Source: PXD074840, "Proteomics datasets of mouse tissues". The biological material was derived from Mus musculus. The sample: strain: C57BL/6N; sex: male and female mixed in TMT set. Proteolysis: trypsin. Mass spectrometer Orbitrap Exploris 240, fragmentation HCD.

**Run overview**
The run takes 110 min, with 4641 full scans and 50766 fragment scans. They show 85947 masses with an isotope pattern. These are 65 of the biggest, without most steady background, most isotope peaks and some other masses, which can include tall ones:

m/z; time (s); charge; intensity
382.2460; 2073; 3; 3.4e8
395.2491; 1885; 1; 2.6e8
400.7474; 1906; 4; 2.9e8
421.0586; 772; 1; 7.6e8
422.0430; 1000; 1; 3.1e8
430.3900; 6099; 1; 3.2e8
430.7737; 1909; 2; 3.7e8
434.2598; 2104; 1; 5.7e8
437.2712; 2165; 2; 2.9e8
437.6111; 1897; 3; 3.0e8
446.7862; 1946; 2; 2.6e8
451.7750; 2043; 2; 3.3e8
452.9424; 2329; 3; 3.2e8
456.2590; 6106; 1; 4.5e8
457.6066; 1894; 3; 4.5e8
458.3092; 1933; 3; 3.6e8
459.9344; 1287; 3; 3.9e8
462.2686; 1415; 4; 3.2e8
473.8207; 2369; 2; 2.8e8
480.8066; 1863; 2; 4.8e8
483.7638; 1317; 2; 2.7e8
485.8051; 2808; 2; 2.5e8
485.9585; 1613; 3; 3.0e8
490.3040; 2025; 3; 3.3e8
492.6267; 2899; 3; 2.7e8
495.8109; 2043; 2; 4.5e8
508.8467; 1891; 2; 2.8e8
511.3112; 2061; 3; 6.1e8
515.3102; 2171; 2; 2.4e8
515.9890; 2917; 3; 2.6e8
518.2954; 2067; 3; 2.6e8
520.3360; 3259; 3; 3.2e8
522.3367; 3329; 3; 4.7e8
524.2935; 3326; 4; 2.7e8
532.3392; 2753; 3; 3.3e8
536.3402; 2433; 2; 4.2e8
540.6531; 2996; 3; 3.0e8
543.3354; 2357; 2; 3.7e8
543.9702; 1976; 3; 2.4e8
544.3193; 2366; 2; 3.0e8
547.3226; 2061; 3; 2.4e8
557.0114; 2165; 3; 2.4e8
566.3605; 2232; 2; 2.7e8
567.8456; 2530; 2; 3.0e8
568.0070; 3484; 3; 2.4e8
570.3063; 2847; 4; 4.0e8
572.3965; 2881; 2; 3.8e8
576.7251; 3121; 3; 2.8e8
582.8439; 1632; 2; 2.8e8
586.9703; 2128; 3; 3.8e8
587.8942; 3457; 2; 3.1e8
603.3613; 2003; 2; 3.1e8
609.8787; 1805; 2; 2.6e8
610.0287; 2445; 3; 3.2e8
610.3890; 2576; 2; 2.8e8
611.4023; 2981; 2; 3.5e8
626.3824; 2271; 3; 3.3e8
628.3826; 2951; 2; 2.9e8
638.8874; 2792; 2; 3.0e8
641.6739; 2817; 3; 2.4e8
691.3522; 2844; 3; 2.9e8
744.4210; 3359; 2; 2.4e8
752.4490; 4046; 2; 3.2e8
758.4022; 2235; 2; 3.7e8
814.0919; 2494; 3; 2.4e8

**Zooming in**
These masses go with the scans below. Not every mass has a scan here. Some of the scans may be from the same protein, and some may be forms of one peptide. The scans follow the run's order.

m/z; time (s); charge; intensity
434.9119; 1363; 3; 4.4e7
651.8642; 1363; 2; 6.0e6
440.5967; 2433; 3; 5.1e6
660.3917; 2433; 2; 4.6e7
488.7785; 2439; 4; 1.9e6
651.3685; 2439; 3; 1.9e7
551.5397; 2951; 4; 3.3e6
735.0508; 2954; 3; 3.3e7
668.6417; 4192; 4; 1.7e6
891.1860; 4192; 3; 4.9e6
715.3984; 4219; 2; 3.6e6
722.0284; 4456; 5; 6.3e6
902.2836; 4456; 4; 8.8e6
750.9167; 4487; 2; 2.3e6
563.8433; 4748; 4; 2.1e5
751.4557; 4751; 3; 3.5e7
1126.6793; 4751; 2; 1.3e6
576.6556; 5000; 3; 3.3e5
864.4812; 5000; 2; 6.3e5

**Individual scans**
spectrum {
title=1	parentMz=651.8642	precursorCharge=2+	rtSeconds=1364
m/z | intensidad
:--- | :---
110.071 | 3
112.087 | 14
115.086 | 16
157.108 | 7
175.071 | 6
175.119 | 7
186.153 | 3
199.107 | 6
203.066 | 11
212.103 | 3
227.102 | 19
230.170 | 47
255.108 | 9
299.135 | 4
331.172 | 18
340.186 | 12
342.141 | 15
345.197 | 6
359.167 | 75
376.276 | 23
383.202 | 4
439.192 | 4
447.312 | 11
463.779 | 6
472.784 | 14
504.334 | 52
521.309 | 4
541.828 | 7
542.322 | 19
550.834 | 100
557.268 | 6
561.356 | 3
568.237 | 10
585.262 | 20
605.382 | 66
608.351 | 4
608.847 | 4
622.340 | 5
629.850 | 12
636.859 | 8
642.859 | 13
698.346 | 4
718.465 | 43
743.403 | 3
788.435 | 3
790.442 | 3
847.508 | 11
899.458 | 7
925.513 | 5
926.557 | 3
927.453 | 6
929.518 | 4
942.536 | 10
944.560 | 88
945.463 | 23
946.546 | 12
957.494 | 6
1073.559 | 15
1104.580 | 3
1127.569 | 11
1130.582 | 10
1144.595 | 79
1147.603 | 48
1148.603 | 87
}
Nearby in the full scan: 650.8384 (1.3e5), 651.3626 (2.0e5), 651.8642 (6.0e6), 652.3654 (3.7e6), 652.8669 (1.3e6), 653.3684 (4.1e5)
Peak labels: immonium R-NH3 (112.087); a2 (175.071); PE-CO internal (199.107); b2 (203.066); PE internal (227.102); tag ion (230.170); a3 (331.172); PEL internal (340.186); b3-NH3 (342.141); b3 (359.167); y1 (376.276); RPE internal (383.202); b4-NH3 (439.192); y2 (447.312); y7-H2O^2 (463.779); y7^2 (472.784); y3 (504.334); y8-H2O^2 (541.828); y8-NH3^2 (542.322); y8^2 (550.834); a5 (557.268); b5-NH3 (568.237); b5 (585.262); y4 (605.382); y9^2 (608.351); y9^2+i (608.847); p-H2O^2 (642.859); b6 (698.346); y5 (718.465); y6 (847.508); a9 (899.458); y7-H2O (926.557); b9 (927.453); y7 (944.560)
Best hit: SDRPELTGAK(tmt) (99%)
Protein: Electron transfer flavoprotein subunit alpha, mitochondrial (Etfa, Q99LC5)

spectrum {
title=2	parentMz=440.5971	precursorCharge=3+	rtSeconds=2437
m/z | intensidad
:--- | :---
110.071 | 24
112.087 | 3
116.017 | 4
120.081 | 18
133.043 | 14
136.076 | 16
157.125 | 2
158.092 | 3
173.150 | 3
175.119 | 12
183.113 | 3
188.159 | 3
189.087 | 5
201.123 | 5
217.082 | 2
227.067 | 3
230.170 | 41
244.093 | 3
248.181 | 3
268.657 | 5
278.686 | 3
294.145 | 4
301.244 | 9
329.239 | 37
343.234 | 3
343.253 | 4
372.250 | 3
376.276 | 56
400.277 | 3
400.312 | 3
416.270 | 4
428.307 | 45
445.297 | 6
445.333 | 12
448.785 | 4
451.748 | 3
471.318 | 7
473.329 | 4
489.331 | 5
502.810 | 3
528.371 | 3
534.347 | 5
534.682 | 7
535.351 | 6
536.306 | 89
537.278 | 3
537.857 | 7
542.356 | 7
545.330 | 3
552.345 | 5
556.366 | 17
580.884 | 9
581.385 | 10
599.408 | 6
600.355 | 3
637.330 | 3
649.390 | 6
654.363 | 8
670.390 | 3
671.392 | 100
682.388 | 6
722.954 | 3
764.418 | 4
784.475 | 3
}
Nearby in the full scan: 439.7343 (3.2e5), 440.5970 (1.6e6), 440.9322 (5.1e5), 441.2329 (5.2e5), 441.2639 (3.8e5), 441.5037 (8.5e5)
Peak labels: immonium C(cam) (133.043); tag ion (230.170); QD internal (244.093); y2^2 (268.657); a1 (301.244); b1 (329.239); y1 (376.276); a2 (400.312); b2 (428.307); a3 (528.371); y2 (536.306); b3 (556.366); y3 (649.390); b4-NH3 (654.363); b4 (671.392); y4 (764.418); b5 (784.475)
Best hit: (tmt)-VVQDLC(cam)K(tmt) (99%)
Protein: Electron transfer flavoprotein subunit alpha, mitochondrial (Etfa, Q99LC5)

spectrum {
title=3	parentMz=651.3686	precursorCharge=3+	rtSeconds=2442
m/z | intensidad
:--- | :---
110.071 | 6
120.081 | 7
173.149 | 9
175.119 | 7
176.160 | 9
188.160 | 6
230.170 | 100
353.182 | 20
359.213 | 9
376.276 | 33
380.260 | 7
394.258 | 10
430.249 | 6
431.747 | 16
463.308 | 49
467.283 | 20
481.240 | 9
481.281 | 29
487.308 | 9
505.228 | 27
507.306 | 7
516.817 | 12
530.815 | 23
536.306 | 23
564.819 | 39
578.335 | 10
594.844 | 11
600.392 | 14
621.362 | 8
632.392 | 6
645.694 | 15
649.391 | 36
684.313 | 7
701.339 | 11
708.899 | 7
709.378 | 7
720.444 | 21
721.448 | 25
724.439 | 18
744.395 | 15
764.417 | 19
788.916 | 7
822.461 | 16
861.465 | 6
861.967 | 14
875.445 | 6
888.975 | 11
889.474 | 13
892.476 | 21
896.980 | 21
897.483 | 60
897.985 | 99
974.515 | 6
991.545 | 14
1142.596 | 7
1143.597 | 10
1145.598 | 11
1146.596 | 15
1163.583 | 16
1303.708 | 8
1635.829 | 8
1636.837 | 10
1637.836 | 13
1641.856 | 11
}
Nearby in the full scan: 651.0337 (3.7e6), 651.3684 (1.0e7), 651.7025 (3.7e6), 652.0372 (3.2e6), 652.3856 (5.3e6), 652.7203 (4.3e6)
Compared with scan 2, the neutral mass is about 632.31 Da heavier. The peaks in common include that scan's y1, y2, y3 and y4. Moved by the same mass: scan 2's b4 to 1303.708 (b7 here).
Peak labels: tag ion (230.170); y1 (376.276); b3^2 (431.747); b4^2 (481.281); b2 (505.228); b5^2 (530.815); y2 (536.306); b6^2 (594.844); p-NH3^3 (645.694); y3 (649.391); b8^2 (708.899); y8^2 (724.439); y4 (764.417); b9^2 (788.916); y5-NH3 (875.445); y5 (892.476); y6-NH3 (974.515); y6 (991.545); b7 (1303.708)
Best hit: (tmt)-C(cam)DK(tmt)VVQDLC(cam)K(tmt) (99%)
Protein: Electron transfer flavoprotein subunit alpha, mitochondrial (Etfa, Q99LC5)

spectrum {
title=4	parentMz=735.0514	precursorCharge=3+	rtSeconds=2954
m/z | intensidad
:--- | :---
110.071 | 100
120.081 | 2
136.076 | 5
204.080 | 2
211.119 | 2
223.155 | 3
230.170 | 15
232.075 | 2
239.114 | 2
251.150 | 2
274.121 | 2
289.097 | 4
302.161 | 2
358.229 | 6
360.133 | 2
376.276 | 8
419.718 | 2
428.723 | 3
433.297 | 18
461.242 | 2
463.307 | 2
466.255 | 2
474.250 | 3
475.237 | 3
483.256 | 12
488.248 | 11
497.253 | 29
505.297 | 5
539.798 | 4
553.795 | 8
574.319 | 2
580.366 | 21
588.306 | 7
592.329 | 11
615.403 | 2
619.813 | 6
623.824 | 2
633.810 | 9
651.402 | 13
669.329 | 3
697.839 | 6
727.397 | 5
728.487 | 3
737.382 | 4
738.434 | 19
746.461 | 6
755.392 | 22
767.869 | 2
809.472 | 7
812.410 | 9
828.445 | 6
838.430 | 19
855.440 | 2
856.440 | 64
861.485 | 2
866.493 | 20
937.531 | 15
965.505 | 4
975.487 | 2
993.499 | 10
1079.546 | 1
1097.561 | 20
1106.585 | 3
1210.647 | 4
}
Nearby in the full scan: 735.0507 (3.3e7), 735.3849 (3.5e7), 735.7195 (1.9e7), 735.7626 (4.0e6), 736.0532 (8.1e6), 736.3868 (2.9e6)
Peak labels: immonium H (110.071); immonium F (120.081); immonium Y (136.076); C(cam)A-CO internal (204.080); TH-CO internal (211.119); HI-CO internal (223.155); tag ion (230.170); C(cam)A internal (232.075); TH internal (239.114); HI internal (251.150); IC(cam) internal (274.121); C(cam)AG internal (289.097); b1 (358.229); C(cam)AGA internal (360.133); y1 (376.276); y2 (433.297); b6-H2O^2 (488.248); b6^2 (497.253); b2 (505.297); b7^2 (553.795); b3-H2O (574.319); y3 (580.366); b3 (592.329); b8^2 (633.810); y4 (651.402); b9^2 (669.329); b10^2 (697.839); a4 (727.397); b4-H2O (737.382); y5 (738.434); b4 (755.392); b12-H2O^2 (767.869); y6 (809.472); a5 (828.445); b5-H2O (838.430); b5 (856.440); y7 (866.493); y8 (937.531); a6 (965.505); b6-H2O (975.487); b6 (993.499); y9-H2O (1079.546); y9 (1097.561); b7 (1106.585); y10 (1210.647)
Best hit: (tmt)-QFSYTHIC(cam)AGASAFGK(tmt) (99%)
Protein: Electron transfer flavoprotein subunit alpha, mitochondrial (Etfa, Q99LC5)

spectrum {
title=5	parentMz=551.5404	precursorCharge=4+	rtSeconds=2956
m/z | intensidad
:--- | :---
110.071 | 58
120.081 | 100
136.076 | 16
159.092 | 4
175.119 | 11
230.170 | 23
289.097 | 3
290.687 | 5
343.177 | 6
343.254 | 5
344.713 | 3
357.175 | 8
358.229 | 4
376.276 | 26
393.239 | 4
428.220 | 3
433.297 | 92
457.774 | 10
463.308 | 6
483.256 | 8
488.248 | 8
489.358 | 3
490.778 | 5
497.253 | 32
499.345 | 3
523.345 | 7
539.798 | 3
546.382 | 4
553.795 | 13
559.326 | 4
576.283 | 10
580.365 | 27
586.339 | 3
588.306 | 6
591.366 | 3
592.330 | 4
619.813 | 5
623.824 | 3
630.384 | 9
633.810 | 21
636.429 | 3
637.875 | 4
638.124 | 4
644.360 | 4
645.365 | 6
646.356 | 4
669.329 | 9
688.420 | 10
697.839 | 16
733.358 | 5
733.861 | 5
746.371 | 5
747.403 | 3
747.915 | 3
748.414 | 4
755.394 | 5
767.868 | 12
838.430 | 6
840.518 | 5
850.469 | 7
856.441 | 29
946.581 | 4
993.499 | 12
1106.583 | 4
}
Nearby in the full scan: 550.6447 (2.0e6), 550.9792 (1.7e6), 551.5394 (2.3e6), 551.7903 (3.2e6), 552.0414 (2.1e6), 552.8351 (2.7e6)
The same neutral mass as scan 4, at another charge and at about the same time. Recurring here: that scan's b7, b7^2, b8^2, b9^2, b10^2, y1, y2 and y3.
Peak labels: immonium H (110.071); immonium F (120.081); immonium Y (136.076); tag ion (230.170); C(cam)AG internal (289.097); y3^2 (290.687); b1 (358.229); y1 (376.276); y2 (433.297); b6-H2O^2 (488.248); b6^2 (497.253); b7^2 (553.795); y3 (580.365); b3 (592.330); b8^2 (633.810); b9^2 (669.329); b10^2 (697.839); b11^2 (733.358); b11^2+i (733.861); b4 (755.394); b12-H2O^2 (767.868); b5-H2O (838.430); b5 (856.441); b6 (993.499); b7 (1106.583)
Best hit: (tmt)-QFSYTHIC(cam)AGASAFGK(tmt) (99%)
Protein: Electron transfer flavoprotein subunit alpha, mitochondrial (Etfa, Q99LC5)

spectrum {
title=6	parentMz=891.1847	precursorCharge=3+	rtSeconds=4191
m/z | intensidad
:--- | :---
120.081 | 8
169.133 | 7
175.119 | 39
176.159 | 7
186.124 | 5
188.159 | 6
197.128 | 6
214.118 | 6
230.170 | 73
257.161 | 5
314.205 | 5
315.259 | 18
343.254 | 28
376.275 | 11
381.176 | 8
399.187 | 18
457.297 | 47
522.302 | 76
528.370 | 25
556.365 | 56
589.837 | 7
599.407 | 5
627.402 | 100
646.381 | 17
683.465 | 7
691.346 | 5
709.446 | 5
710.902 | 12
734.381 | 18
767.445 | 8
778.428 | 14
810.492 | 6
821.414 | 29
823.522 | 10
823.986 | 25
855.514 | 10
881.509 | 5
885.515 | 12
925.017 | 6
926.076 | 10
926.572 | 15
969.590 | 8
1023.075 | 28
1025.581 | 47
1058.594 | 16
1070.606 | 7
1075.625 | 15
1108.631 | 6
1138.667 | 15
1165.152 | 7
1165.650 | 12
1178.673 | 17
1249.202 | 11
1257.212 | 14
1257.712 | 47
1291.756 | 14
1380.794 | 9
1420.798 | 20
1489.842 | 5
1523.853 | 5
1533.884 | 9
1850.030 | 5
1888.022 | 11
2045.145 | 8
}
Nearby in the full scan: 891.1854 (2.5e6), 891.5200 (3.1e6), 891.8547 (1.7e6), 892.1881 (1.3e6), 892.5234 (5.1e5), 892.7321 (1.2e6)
Peak labels: immonium F (120.081); PV-CO internal (169.133); y1 (175.119); NV-CO internal (186.124); PV internal (197.128); NV internal (214.118); tag ion (230.170); y2-NH3 (257.161); a1 (315.259); b1 (343.254); PVSD internal (399.187); b2 (457.297); y4 (522.302); a3 (528.370); b3 (556.365); y8^2 (589.837); a4 (599.407); b4 (627.402); y9^2 (646.381); y10^2 (710.902); y6 (734.381); y11^2 (767.445); y7 (821.414); b6 (823.522); y12^2 (823.986); p-NH3^3 (885.515); y14^2 (925.017); b13^2 (926.076); b13^2+i (926.572); b14^2 (969.590); y16^2 (1023.075); b8 (1025.581); y17^2 (1058.594); b16^2 (1075.625); b9 (1138.667); y19^2 (1165.152); y19^2+i (1165.650); y8 (1178.673); y9 (1291.756); b11 (1380.794); y10 (1420.798); y11 (1533.884); y16 (2045.145)
Best hit: (tmt)-LNVAPVSDIIEIK(tmt)SPDTFVR (99%)
Protein: Electron transfer flavoprotein subunit alpha, mitochondrial (Etfa, Q99LC5)

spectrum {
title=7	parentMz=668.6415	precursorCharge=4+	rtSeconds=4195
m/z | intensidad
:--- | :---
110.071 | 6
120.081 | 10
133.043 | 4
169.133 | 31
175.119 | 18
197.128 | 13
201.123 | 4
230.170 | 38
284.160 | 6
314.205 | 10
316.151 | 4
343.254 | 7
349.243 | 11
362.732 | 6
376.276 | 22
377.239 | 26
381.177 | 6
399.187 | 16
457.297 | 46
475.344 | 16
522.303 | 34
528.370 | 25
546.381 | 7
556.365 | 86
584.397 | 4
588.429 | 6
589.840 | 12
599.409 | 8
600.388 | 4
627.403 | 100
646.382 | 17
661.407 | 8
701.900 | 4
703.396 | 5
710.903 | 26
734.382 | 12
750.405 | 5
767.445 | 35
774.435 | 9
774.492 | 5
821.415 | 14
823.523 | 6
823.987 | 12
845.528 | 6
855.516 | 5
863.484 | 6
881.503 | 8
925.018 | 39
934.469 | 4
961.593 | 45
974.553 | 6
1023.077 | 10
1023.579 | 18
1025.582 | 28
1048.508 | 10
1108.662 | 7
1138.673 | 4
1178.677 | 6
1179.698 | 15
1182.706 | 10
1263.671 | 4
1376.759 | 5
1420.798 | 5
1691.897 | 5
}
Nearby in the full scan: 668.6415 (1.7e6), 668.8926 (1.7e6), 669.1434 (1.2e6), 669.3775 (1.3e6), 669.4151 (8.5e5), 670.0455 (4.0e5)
Same neutral mass as scan 6, at another charge and at about the same time. Recurring here: scan 6's y8^2, y9^2, y10, y10^2, y11^2, y12^2, y14^2 and y16^2.
Peak labels: immonium F (120.081); PV-CO internal (169.133); y1 (175.119); PV internal (197.128); tag ion (230.170); PVS internal (284.160); SDI internal (316.151); b1 (343.254); PVSD internal (399.187); b2 (457.297); y4 (522.303); a3 (528.370); b3 (556.365); y8^2 (589.840); a4 (599.409); EIK(tmt) internal (600.388); b4 (627.403); y9^2 (646.382); y10-H2O^2 (701.900); y10^2 (710.903); y6 (734.382); y11^2 (767.445); y7 (821.415); b6 (823.523); y12^2 (823.987); y13^2 (881.503); y14^2 (925.018); y15^2 (974.553); y16^2 (1023.077); y16^2+i (1023.579); b8 (1025.582); b9 (1138.673); y8 (1178.677); y10 (1420.798)
Best hit: (tmt)-LNVAPVSDIIEIK(tmt)SPDTFVR (99%)
Protein: Electron transfer flavoprotein subunit alpha, mitochondrial (Etfa, Q99LC5)
Probably co-isolated: (tmt)-FPFELVK(tmt), charge 2, m/z 669.42; its peaks: y1 (376.276); y2 (475.344); y3 (588.429); b4 (750.405); b5 (863.484); y6 (961.593)

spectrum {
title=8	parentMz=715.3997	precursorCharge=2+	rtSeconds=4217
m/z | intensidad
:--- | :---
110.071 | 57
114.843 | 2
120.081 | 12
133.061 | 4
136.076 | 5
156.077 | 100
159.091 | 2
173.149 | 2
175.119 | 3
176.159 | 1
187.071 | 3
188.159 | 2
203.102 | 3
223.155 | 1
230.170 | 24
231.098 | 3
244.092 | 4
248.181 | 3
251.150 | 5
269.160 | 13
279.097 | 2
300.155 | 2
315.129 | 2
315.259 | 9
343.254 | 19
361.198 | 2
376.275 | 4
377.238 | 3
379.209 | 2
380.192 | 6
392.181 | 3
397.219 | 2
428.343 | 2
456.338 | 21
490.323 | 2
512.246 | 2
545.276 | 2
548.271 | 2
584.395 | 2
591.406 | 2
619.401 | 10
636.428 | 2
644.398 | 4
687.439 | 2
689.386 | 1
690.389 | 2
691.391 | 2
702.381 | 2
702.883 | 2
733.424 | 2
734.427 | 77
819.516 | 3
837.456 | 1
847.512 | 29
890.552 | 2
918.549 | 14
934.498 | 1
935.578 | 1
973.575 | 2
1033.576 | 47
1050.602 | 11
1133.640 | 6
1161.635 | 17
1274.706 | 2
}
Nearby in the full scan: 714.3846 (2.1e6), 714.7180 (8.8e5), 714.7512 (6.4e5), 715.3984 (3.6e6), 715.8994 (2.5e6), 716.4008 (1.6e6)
Peak labels: immonium H (110.071); immonium Y (136.076); y1 (156.077); AD internal (187.071); tag ion (230.170); DQ internal (244.092); y2-H2O (251.150); y2 (269.160); YD internal (279.097); DLA internal (300.155); ADQ internal (315.129); a1 (315.259); b1 (343.254); y3-H2O (379.209); y3-NH3 (380.192); LYD internal (392.181); y3 (397.219); a2 (428.343); b2 (456.338); y4 (512.246); a3 (591.406); b3 (619.401); b4 (734.427); a5 (819.516); b5 (847.512); a6 (890.552); b6 (918.549); b7 (1033.576); a8 (1133.640); b8 (1161.635)
Best hit: (tmt)-LLYDLADQLH (99%)
Protein: Electron transfer flavoprotein subunit alpha, mitochondrial (Etfa, Q99LC5)

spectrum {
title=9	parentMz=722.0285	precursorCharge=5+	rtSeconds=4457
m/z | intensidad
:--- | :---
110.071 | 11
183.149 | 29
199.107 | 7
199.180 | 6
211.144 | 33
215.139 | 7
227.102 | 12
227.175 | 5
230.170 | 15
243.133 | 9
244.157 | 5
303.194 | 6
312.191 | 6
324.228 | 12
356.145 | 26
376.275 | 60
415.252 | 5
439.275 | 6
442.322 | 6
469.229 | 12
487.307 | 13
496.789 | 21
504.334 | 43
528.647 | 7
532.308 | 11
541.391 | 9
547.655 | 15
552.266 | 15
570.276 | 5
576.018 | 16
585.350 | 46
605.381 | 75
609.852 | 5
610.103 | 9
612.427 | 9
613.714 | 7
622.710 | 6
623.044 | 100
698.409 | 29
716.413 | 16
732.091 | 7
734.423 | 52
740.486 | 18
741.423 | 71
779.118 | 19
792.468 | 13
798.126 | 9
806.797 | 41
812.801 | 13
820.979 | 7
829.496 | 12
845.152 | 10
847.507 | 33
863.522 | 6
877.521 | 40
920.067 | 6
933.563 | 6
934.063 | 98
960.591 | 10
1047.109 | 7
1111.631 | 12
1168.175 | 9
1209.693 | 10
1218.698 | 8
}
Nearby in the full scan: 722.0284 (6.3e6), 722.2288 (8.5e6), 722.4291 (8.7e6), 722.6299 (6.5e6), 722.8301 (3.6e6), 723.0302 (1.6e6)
Peak labels: immonium H (110.071); LP-CO internal (183.149); TP internal (199.107); LL-CO internal (199.180); LP internal (211.144); LT internal (215.139); PE internal (227.102); LL internal (227.175); tag ion (230.170); EL internal (243.133); y2-NH3^2 (244.157); y3^2 (303.194); LTP internal (312.191); LLP internal (324.228); PEE internal (356.145); y1 (376.275); y5-H2O^2 (415.252); b6^2 (439.275); b2 (442.322); LPEE internal (469.229); y2-NH3 (487.307); b7^2 (496.789); y2 (504.334); b10^3 (528.647); b8^2 (532.308); b3 (541.391); b11^3 (547.655); PEELT internal (570.276); b12^3 (585.350); y3 (605.381); b4 (612.427); b13^3 (623.044); b15^3 (698.409); y4-H2O (716.413); y4 (734.423); b5 (740.486); b16^3 (741.423); b17^3 (779.118); b10^2 (792.468); b18^3 (812.801); b11^2 (820.979); y5-H2O (829.496); b19^3 (845.152); y5 (847.507); b12^2 (877.521); b13^2 (934.063); y6 (960.591); b15^2 (1047.109); b16^2 (1111.631); b17^2 (1168.175); b18-H2O^2 (1209.693); b18^2 (1218.698)
Best hit: (tmt)-VLVAQHDAYK(tmt)GLLPEELTPLILETQK(tmt) (99%)
Protein: Electron transfer flavoprotein subunit alpha, mitochondrial (Etfa, Q99LC5)

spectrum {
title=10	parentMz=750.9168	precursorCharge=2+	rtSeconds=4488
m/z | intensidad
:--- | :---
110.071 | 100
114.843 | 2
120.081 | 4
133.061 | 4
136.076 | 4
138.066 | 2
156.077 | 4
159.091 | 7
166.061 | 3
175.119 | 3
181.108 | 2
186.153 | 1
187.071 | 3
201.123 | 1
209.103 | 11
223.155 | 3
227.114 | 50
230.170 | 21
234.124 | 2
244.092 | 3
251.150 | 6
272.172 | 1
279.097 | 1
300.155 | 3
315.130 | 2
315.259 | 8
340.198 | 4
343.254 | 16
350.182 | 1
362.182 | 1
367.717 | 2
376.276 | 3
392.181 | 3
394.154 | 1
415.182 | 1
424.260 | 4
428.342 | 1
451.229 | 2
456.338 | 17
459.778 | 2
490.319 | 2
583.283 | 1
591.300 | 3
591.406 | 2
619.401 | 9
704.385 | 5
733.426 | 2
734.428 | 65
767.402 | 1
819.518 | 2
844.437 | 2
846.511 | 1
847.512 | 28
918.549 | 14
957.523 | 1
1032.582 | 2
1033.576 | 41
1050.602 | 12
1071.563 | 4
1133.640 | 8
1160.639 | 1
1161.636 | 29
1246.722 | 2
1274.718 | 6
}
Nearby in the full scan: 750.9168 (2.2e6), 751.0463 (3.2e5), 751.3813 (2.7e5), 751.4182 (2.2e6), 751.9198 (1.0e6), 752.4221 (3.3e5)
Against scan 8, the neutral mass is about 71.03 Da heavier. Shared peaks include that scan's b1, b2, b3, b4, b5, b6, b7 and b8. Shifted by that mass: scan 8's y1 to 227.114 (y2 here), y2 to 340.198 (y3 here), y4 to 583.283 (y5 here).
Peak labels: immonium H (110.071); immonium Y (136.076); AD internal (187.071); y2-H2O (209.103); LH-CO internal (223.155); y2 (227.114); tag ion (230.170); DQ internal (244.092); LH internal (251.150); YD internal (279.097); DLA internal (300.155); ADQ internal (315.130); a1 (315.259); y3 (340.198); b1 (343.254); LYD internal (392.181); DLAD internal (415.182); a2 (428.342); y4-NH3 (451.229); b2 (456.338); y5 (583.283); a3 (591.406); b3 (619.401); b4 (734.428); y7 (767.402); a5 (819.518); b5 (847.512); b6 (918.549); b7 (1033.576); a8 (1133.640); b8 (1161.636); a9 (1246.722); b9 (1274.718)
Best hit: (tmt)-LLYDLADQLHA (99%)
Protein: Electron transfer flavoprotein subunit alpha, mitochondrial (Etfa, Q99LC5)

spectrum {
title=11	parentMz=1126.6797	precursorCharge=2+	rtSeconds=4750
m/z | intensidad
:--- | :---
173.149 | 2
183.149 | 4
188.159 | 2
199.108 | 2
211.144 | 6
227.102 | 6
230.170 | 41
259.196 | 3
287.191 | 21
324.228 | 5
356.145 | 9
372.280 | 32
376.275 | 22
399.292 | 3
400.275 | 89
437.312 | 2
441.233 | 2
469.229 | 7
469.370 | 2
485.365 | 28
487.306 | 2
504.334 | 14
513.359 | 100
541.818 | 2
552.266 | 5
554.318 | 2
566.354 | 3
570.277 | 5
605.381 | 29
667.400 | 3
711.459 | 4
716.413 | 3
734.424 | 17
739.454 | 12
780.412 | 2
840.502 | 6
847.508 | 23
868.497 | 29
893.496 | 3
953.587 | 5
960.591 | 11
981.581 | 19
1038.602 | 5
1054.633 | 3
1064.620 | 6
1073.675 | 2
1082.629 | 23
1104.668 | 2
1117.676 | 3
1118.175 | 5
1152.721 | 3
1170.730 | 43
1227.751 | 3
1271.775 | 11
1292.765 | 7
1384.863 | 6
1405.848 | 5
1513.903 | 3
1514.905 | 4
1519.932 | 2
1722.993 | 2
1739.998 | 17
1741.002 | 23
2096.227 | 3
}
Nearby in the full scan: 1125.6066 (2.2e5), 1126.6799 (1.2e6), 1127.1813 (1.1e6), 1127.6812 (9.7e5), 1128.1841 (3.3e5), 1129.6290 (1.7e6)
Relative to scan 9, this peptide measures about 1353.76 Da lighter. The peaks in common include scan 9's y1, y2, y3, y4, y5 and y6.
Peak labels: LP-CO internal (183.149); TP internal (199.108); LP internal (211.144); PE internal (227.102); tag ion (230.170); a1 (259.196); b1 (287.191); LLP internal (324.228); PEE internal (356.145); a2 (372.280); y1 (376.275); b2 (400.275); PLIL internal (437.312); ELTP internal (441.233); LPEE internal (469.229); a3 (485.365); y2-NH3 (487.306); y2 (504.334); b3 (513.359); PLILE internal (566.354); PEELT internal (570.277); y3 (605.381); PLILET internal (667.400); a5 (711.459); y4-H2O (716.413); y4 (734.424); b5 (739.454); a6 (840.502); y5 (847.508); b6 (868.497); a7 (953.587); y6 (960.591); b7 (981.581); a8 (1054.633); b8-H2O (1064.620); y7 (1073.675); b8 (1082.629); p-H2O^2 (1117.676); p-NH3^2 (1118.175); y8-H2O (1152.721); y8 (1170.730); y9 (1271.775); b10 (1292.765); y10 (1384.863); b11 (1405.848); y11 (1513.903); y11+i (1514.905); y13 (1739.998); y13+i (1741.002)
Best hit: (tmt)-GLLPEELTPLILETQK(tmt) (99%)
Protein: Electron transfer flavoprotein subunit alpha, mitochondrial (Etfa, Q99LC5)

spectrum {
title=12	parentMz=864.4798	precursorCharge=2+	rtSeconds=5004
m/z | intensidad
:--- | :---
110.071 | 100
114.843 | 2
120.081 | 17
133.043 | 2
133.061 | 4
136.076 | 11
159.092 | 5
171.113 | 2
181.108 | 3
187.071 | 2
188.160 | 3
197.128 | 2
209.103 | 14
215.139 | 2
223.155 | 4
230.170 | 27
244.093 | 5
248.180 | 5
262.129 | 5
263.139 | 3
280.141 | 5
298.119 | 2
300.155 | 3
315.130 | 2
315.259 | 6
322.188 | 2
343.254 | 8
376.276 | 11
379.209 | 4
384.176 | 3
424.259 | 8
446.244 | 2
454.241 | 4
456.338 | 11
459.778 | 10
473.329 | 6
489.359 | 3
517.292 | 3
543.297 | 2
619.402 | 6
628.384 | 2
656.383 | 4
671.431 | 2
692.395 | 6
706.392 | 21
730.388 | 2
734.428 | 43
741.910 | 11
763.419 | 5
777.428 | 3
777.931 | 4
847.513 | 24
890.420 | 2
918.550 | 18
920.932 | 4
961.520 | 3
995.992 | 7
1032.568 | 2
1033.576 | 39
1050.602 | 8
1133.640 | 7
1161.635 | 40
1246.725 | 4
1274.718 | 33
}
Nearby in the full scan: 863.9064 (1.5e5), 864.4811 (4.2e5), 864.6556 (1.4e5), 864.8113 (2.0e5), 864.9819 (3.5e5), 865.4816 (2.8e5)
Relative to scan 10, the neutral mass is about 227.13 Da heavier. The peaks in common include that scan's b2, b3, b4, b5, b6, b7, b8 and b9. Shifted by that mass: scan 10's y2 to 454.241 (y5 here).
Peak labels: immonium H (110.071); immonium Y (136.076); AV internal (171.113); HA-CO internal (181.108); AD internal (187.071); HA internal (209.103); tag ion (230.170); DQ internal (244.093); HAA internal (280.141); DLA internal (300.155); ADQ internal (315.130); a1 (315.259); LHA internal (322.188); b1 (343.254); QLH internal (379.209); y5 (454.241); b2 (456.338); b3 (619.402); b10^2 (706.392); b4 (734.428); b11^2 (741.910); b12^2 (777.428); b12^2+i (777.931); b5 (847.513); b6 (918.550); b7 (1033.576); a8 (1133.640); b8 (1161.635); a9 (1246.725); b9 (1274.718)
Best hit: (tmt)-LLYDLADQLHAAVG (99%)
Protein: Electron transfer flavoprotein subunit alpha, mitochondrial (Etfa, Q99LC5)

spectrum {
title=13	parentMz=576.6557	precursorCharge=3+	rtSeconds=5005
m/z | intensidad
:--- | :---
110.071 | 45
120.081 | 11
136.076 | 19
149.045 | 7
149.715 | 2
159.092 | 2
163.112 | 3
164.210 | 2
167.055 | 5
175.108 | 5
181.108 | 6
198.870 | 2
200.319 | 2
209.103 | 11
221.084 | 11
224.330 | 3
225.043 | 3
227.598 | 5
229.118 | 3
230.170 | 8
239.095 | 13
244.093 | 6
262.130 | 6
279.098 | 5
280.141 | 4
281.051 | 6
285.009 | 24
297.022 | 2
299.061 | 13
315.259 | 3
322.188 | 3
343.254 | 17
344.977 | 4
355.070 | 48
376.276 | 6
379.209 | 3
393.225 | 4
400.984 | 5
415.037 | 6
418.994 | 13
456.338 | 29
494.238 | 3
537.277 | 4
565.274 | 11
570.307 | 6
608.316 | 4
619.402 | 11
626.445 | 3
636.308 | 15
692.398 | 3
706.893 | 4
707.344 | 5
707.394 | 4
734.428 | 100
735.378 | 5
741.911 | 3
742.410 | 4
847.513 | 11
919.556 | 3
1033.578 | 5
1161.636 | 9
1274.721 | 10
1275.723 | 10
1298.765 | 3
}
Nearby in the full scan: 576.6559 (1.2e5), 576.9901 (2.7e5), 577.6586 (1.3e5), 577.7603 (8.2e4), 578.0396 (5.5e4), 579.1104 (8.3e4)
Same neutral mass as scan 12, at another charge and at about the same time. Recurring here: scan 12's b2, b3, b4, b5, b7, b8, b9 and b11^2.
Peak labels: immonium H (110.071); immonium Y (136.076); y2 (175.108); HA-CO internal (181.108); HA internal (209.103); DL internal (229.118); tag ion (230.170); DQ internal (244.093); YD internal (279.098); HAA internal (280.141); a1 (315.259); LHA internal (322.188); b1 (343.254); QLH internal (379.209); LHAA internal (393.225); b2 (456.338); DQLH internal (494.238); b3 (619.402); b4 (734.428); b11^2 (741.911); b11^2+i (742.410); b5 (847.513); b7 (1033.578); b8 (1161.636); b9 (1274.721); b9+i (1275.723)
Best hit: (tmt)-LLYDLADQLHAAVG (99%)
Protein: Electron transfer flavoprotein subunit alpha, mitochondrial (Etfa, Q99LC5)

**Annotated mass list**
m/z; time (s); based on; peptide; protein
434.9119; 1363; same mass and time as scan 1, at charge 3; SDRPELTGAK(tmt); Etfa
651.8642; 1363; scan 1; SDRPELTGAK(tmt); Etfa
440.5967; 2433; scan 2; (tmt)-VVQDLC(cam)K(tmt); Etfa
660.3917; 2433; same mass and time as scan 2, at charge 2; (tmt)-VVQDLC(cam)K(tmt); Etfa
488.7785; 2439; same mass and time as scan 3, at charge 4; (tmt)-C(cam)DK(tmt)VVQDLC(cam)K(tmt); Etfa
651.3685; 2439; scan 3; (tmt)-C(cam)DK(tmt)VVQDLC(cam)K(tmt); Etfa
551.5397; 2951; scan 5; (tmt)-QFSYTHIC(cam)AGASAFGK(tmt); Etfa
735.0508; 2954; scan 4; (tmt)-QFSYTHIC(cam)AGASAFGK(tmt); Etfa
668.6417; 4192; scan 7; (tmt)-LNVAPVSDIIEIK(tmt)SPDTFVR; Etfa
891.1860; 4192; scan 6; (tmt)-LNVAPVSDIIEIK(tmt)SPDTFVR; Etfa
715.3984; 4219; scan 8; (tmt)-LLYDLADQLH; Etfa
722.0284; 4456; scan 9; (tmt)-VLVAQHDAYK(tmt)GLLPEELTPLILETQK(tmt); Etfa
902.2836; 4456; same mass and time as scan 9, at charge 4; (tmt)-VLVAQHDAYK(tmt)GLLPEELTPLILETQK(tmt); Etfa
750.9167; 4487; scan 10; (tmt)-LLYDLADQLHA; Etfa
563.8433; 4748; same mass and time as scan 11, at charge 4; (tmt)-GLLPEELTPLILETQK(tmt); Etfa
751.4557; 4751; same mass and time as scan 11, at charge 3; (tmt)-GLLPEELTPLILETQK(tmt); Etfa
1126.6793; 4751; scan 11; (tmt)-GLLPEELTPLILETQK(tmt); Etfa
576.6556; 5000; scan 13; (tmt)-LLYDLADQLHAAVG; Etfa
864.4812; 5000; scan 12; (tmt)-LLYDLADQLHAAVG; Etfa

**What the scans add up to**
- Scans 1, 2, 3, 4, 5, 6, 7, 8, 9, 10, 11, 12 and 13: 10 peptides of Electron transfer flavoprotein subunit alpha, mitochondrial (Etfa, Q99LC5). These scans cover residues 60-69, 76-117, 127-146, 207-216 and 233-246 of its 333 residues.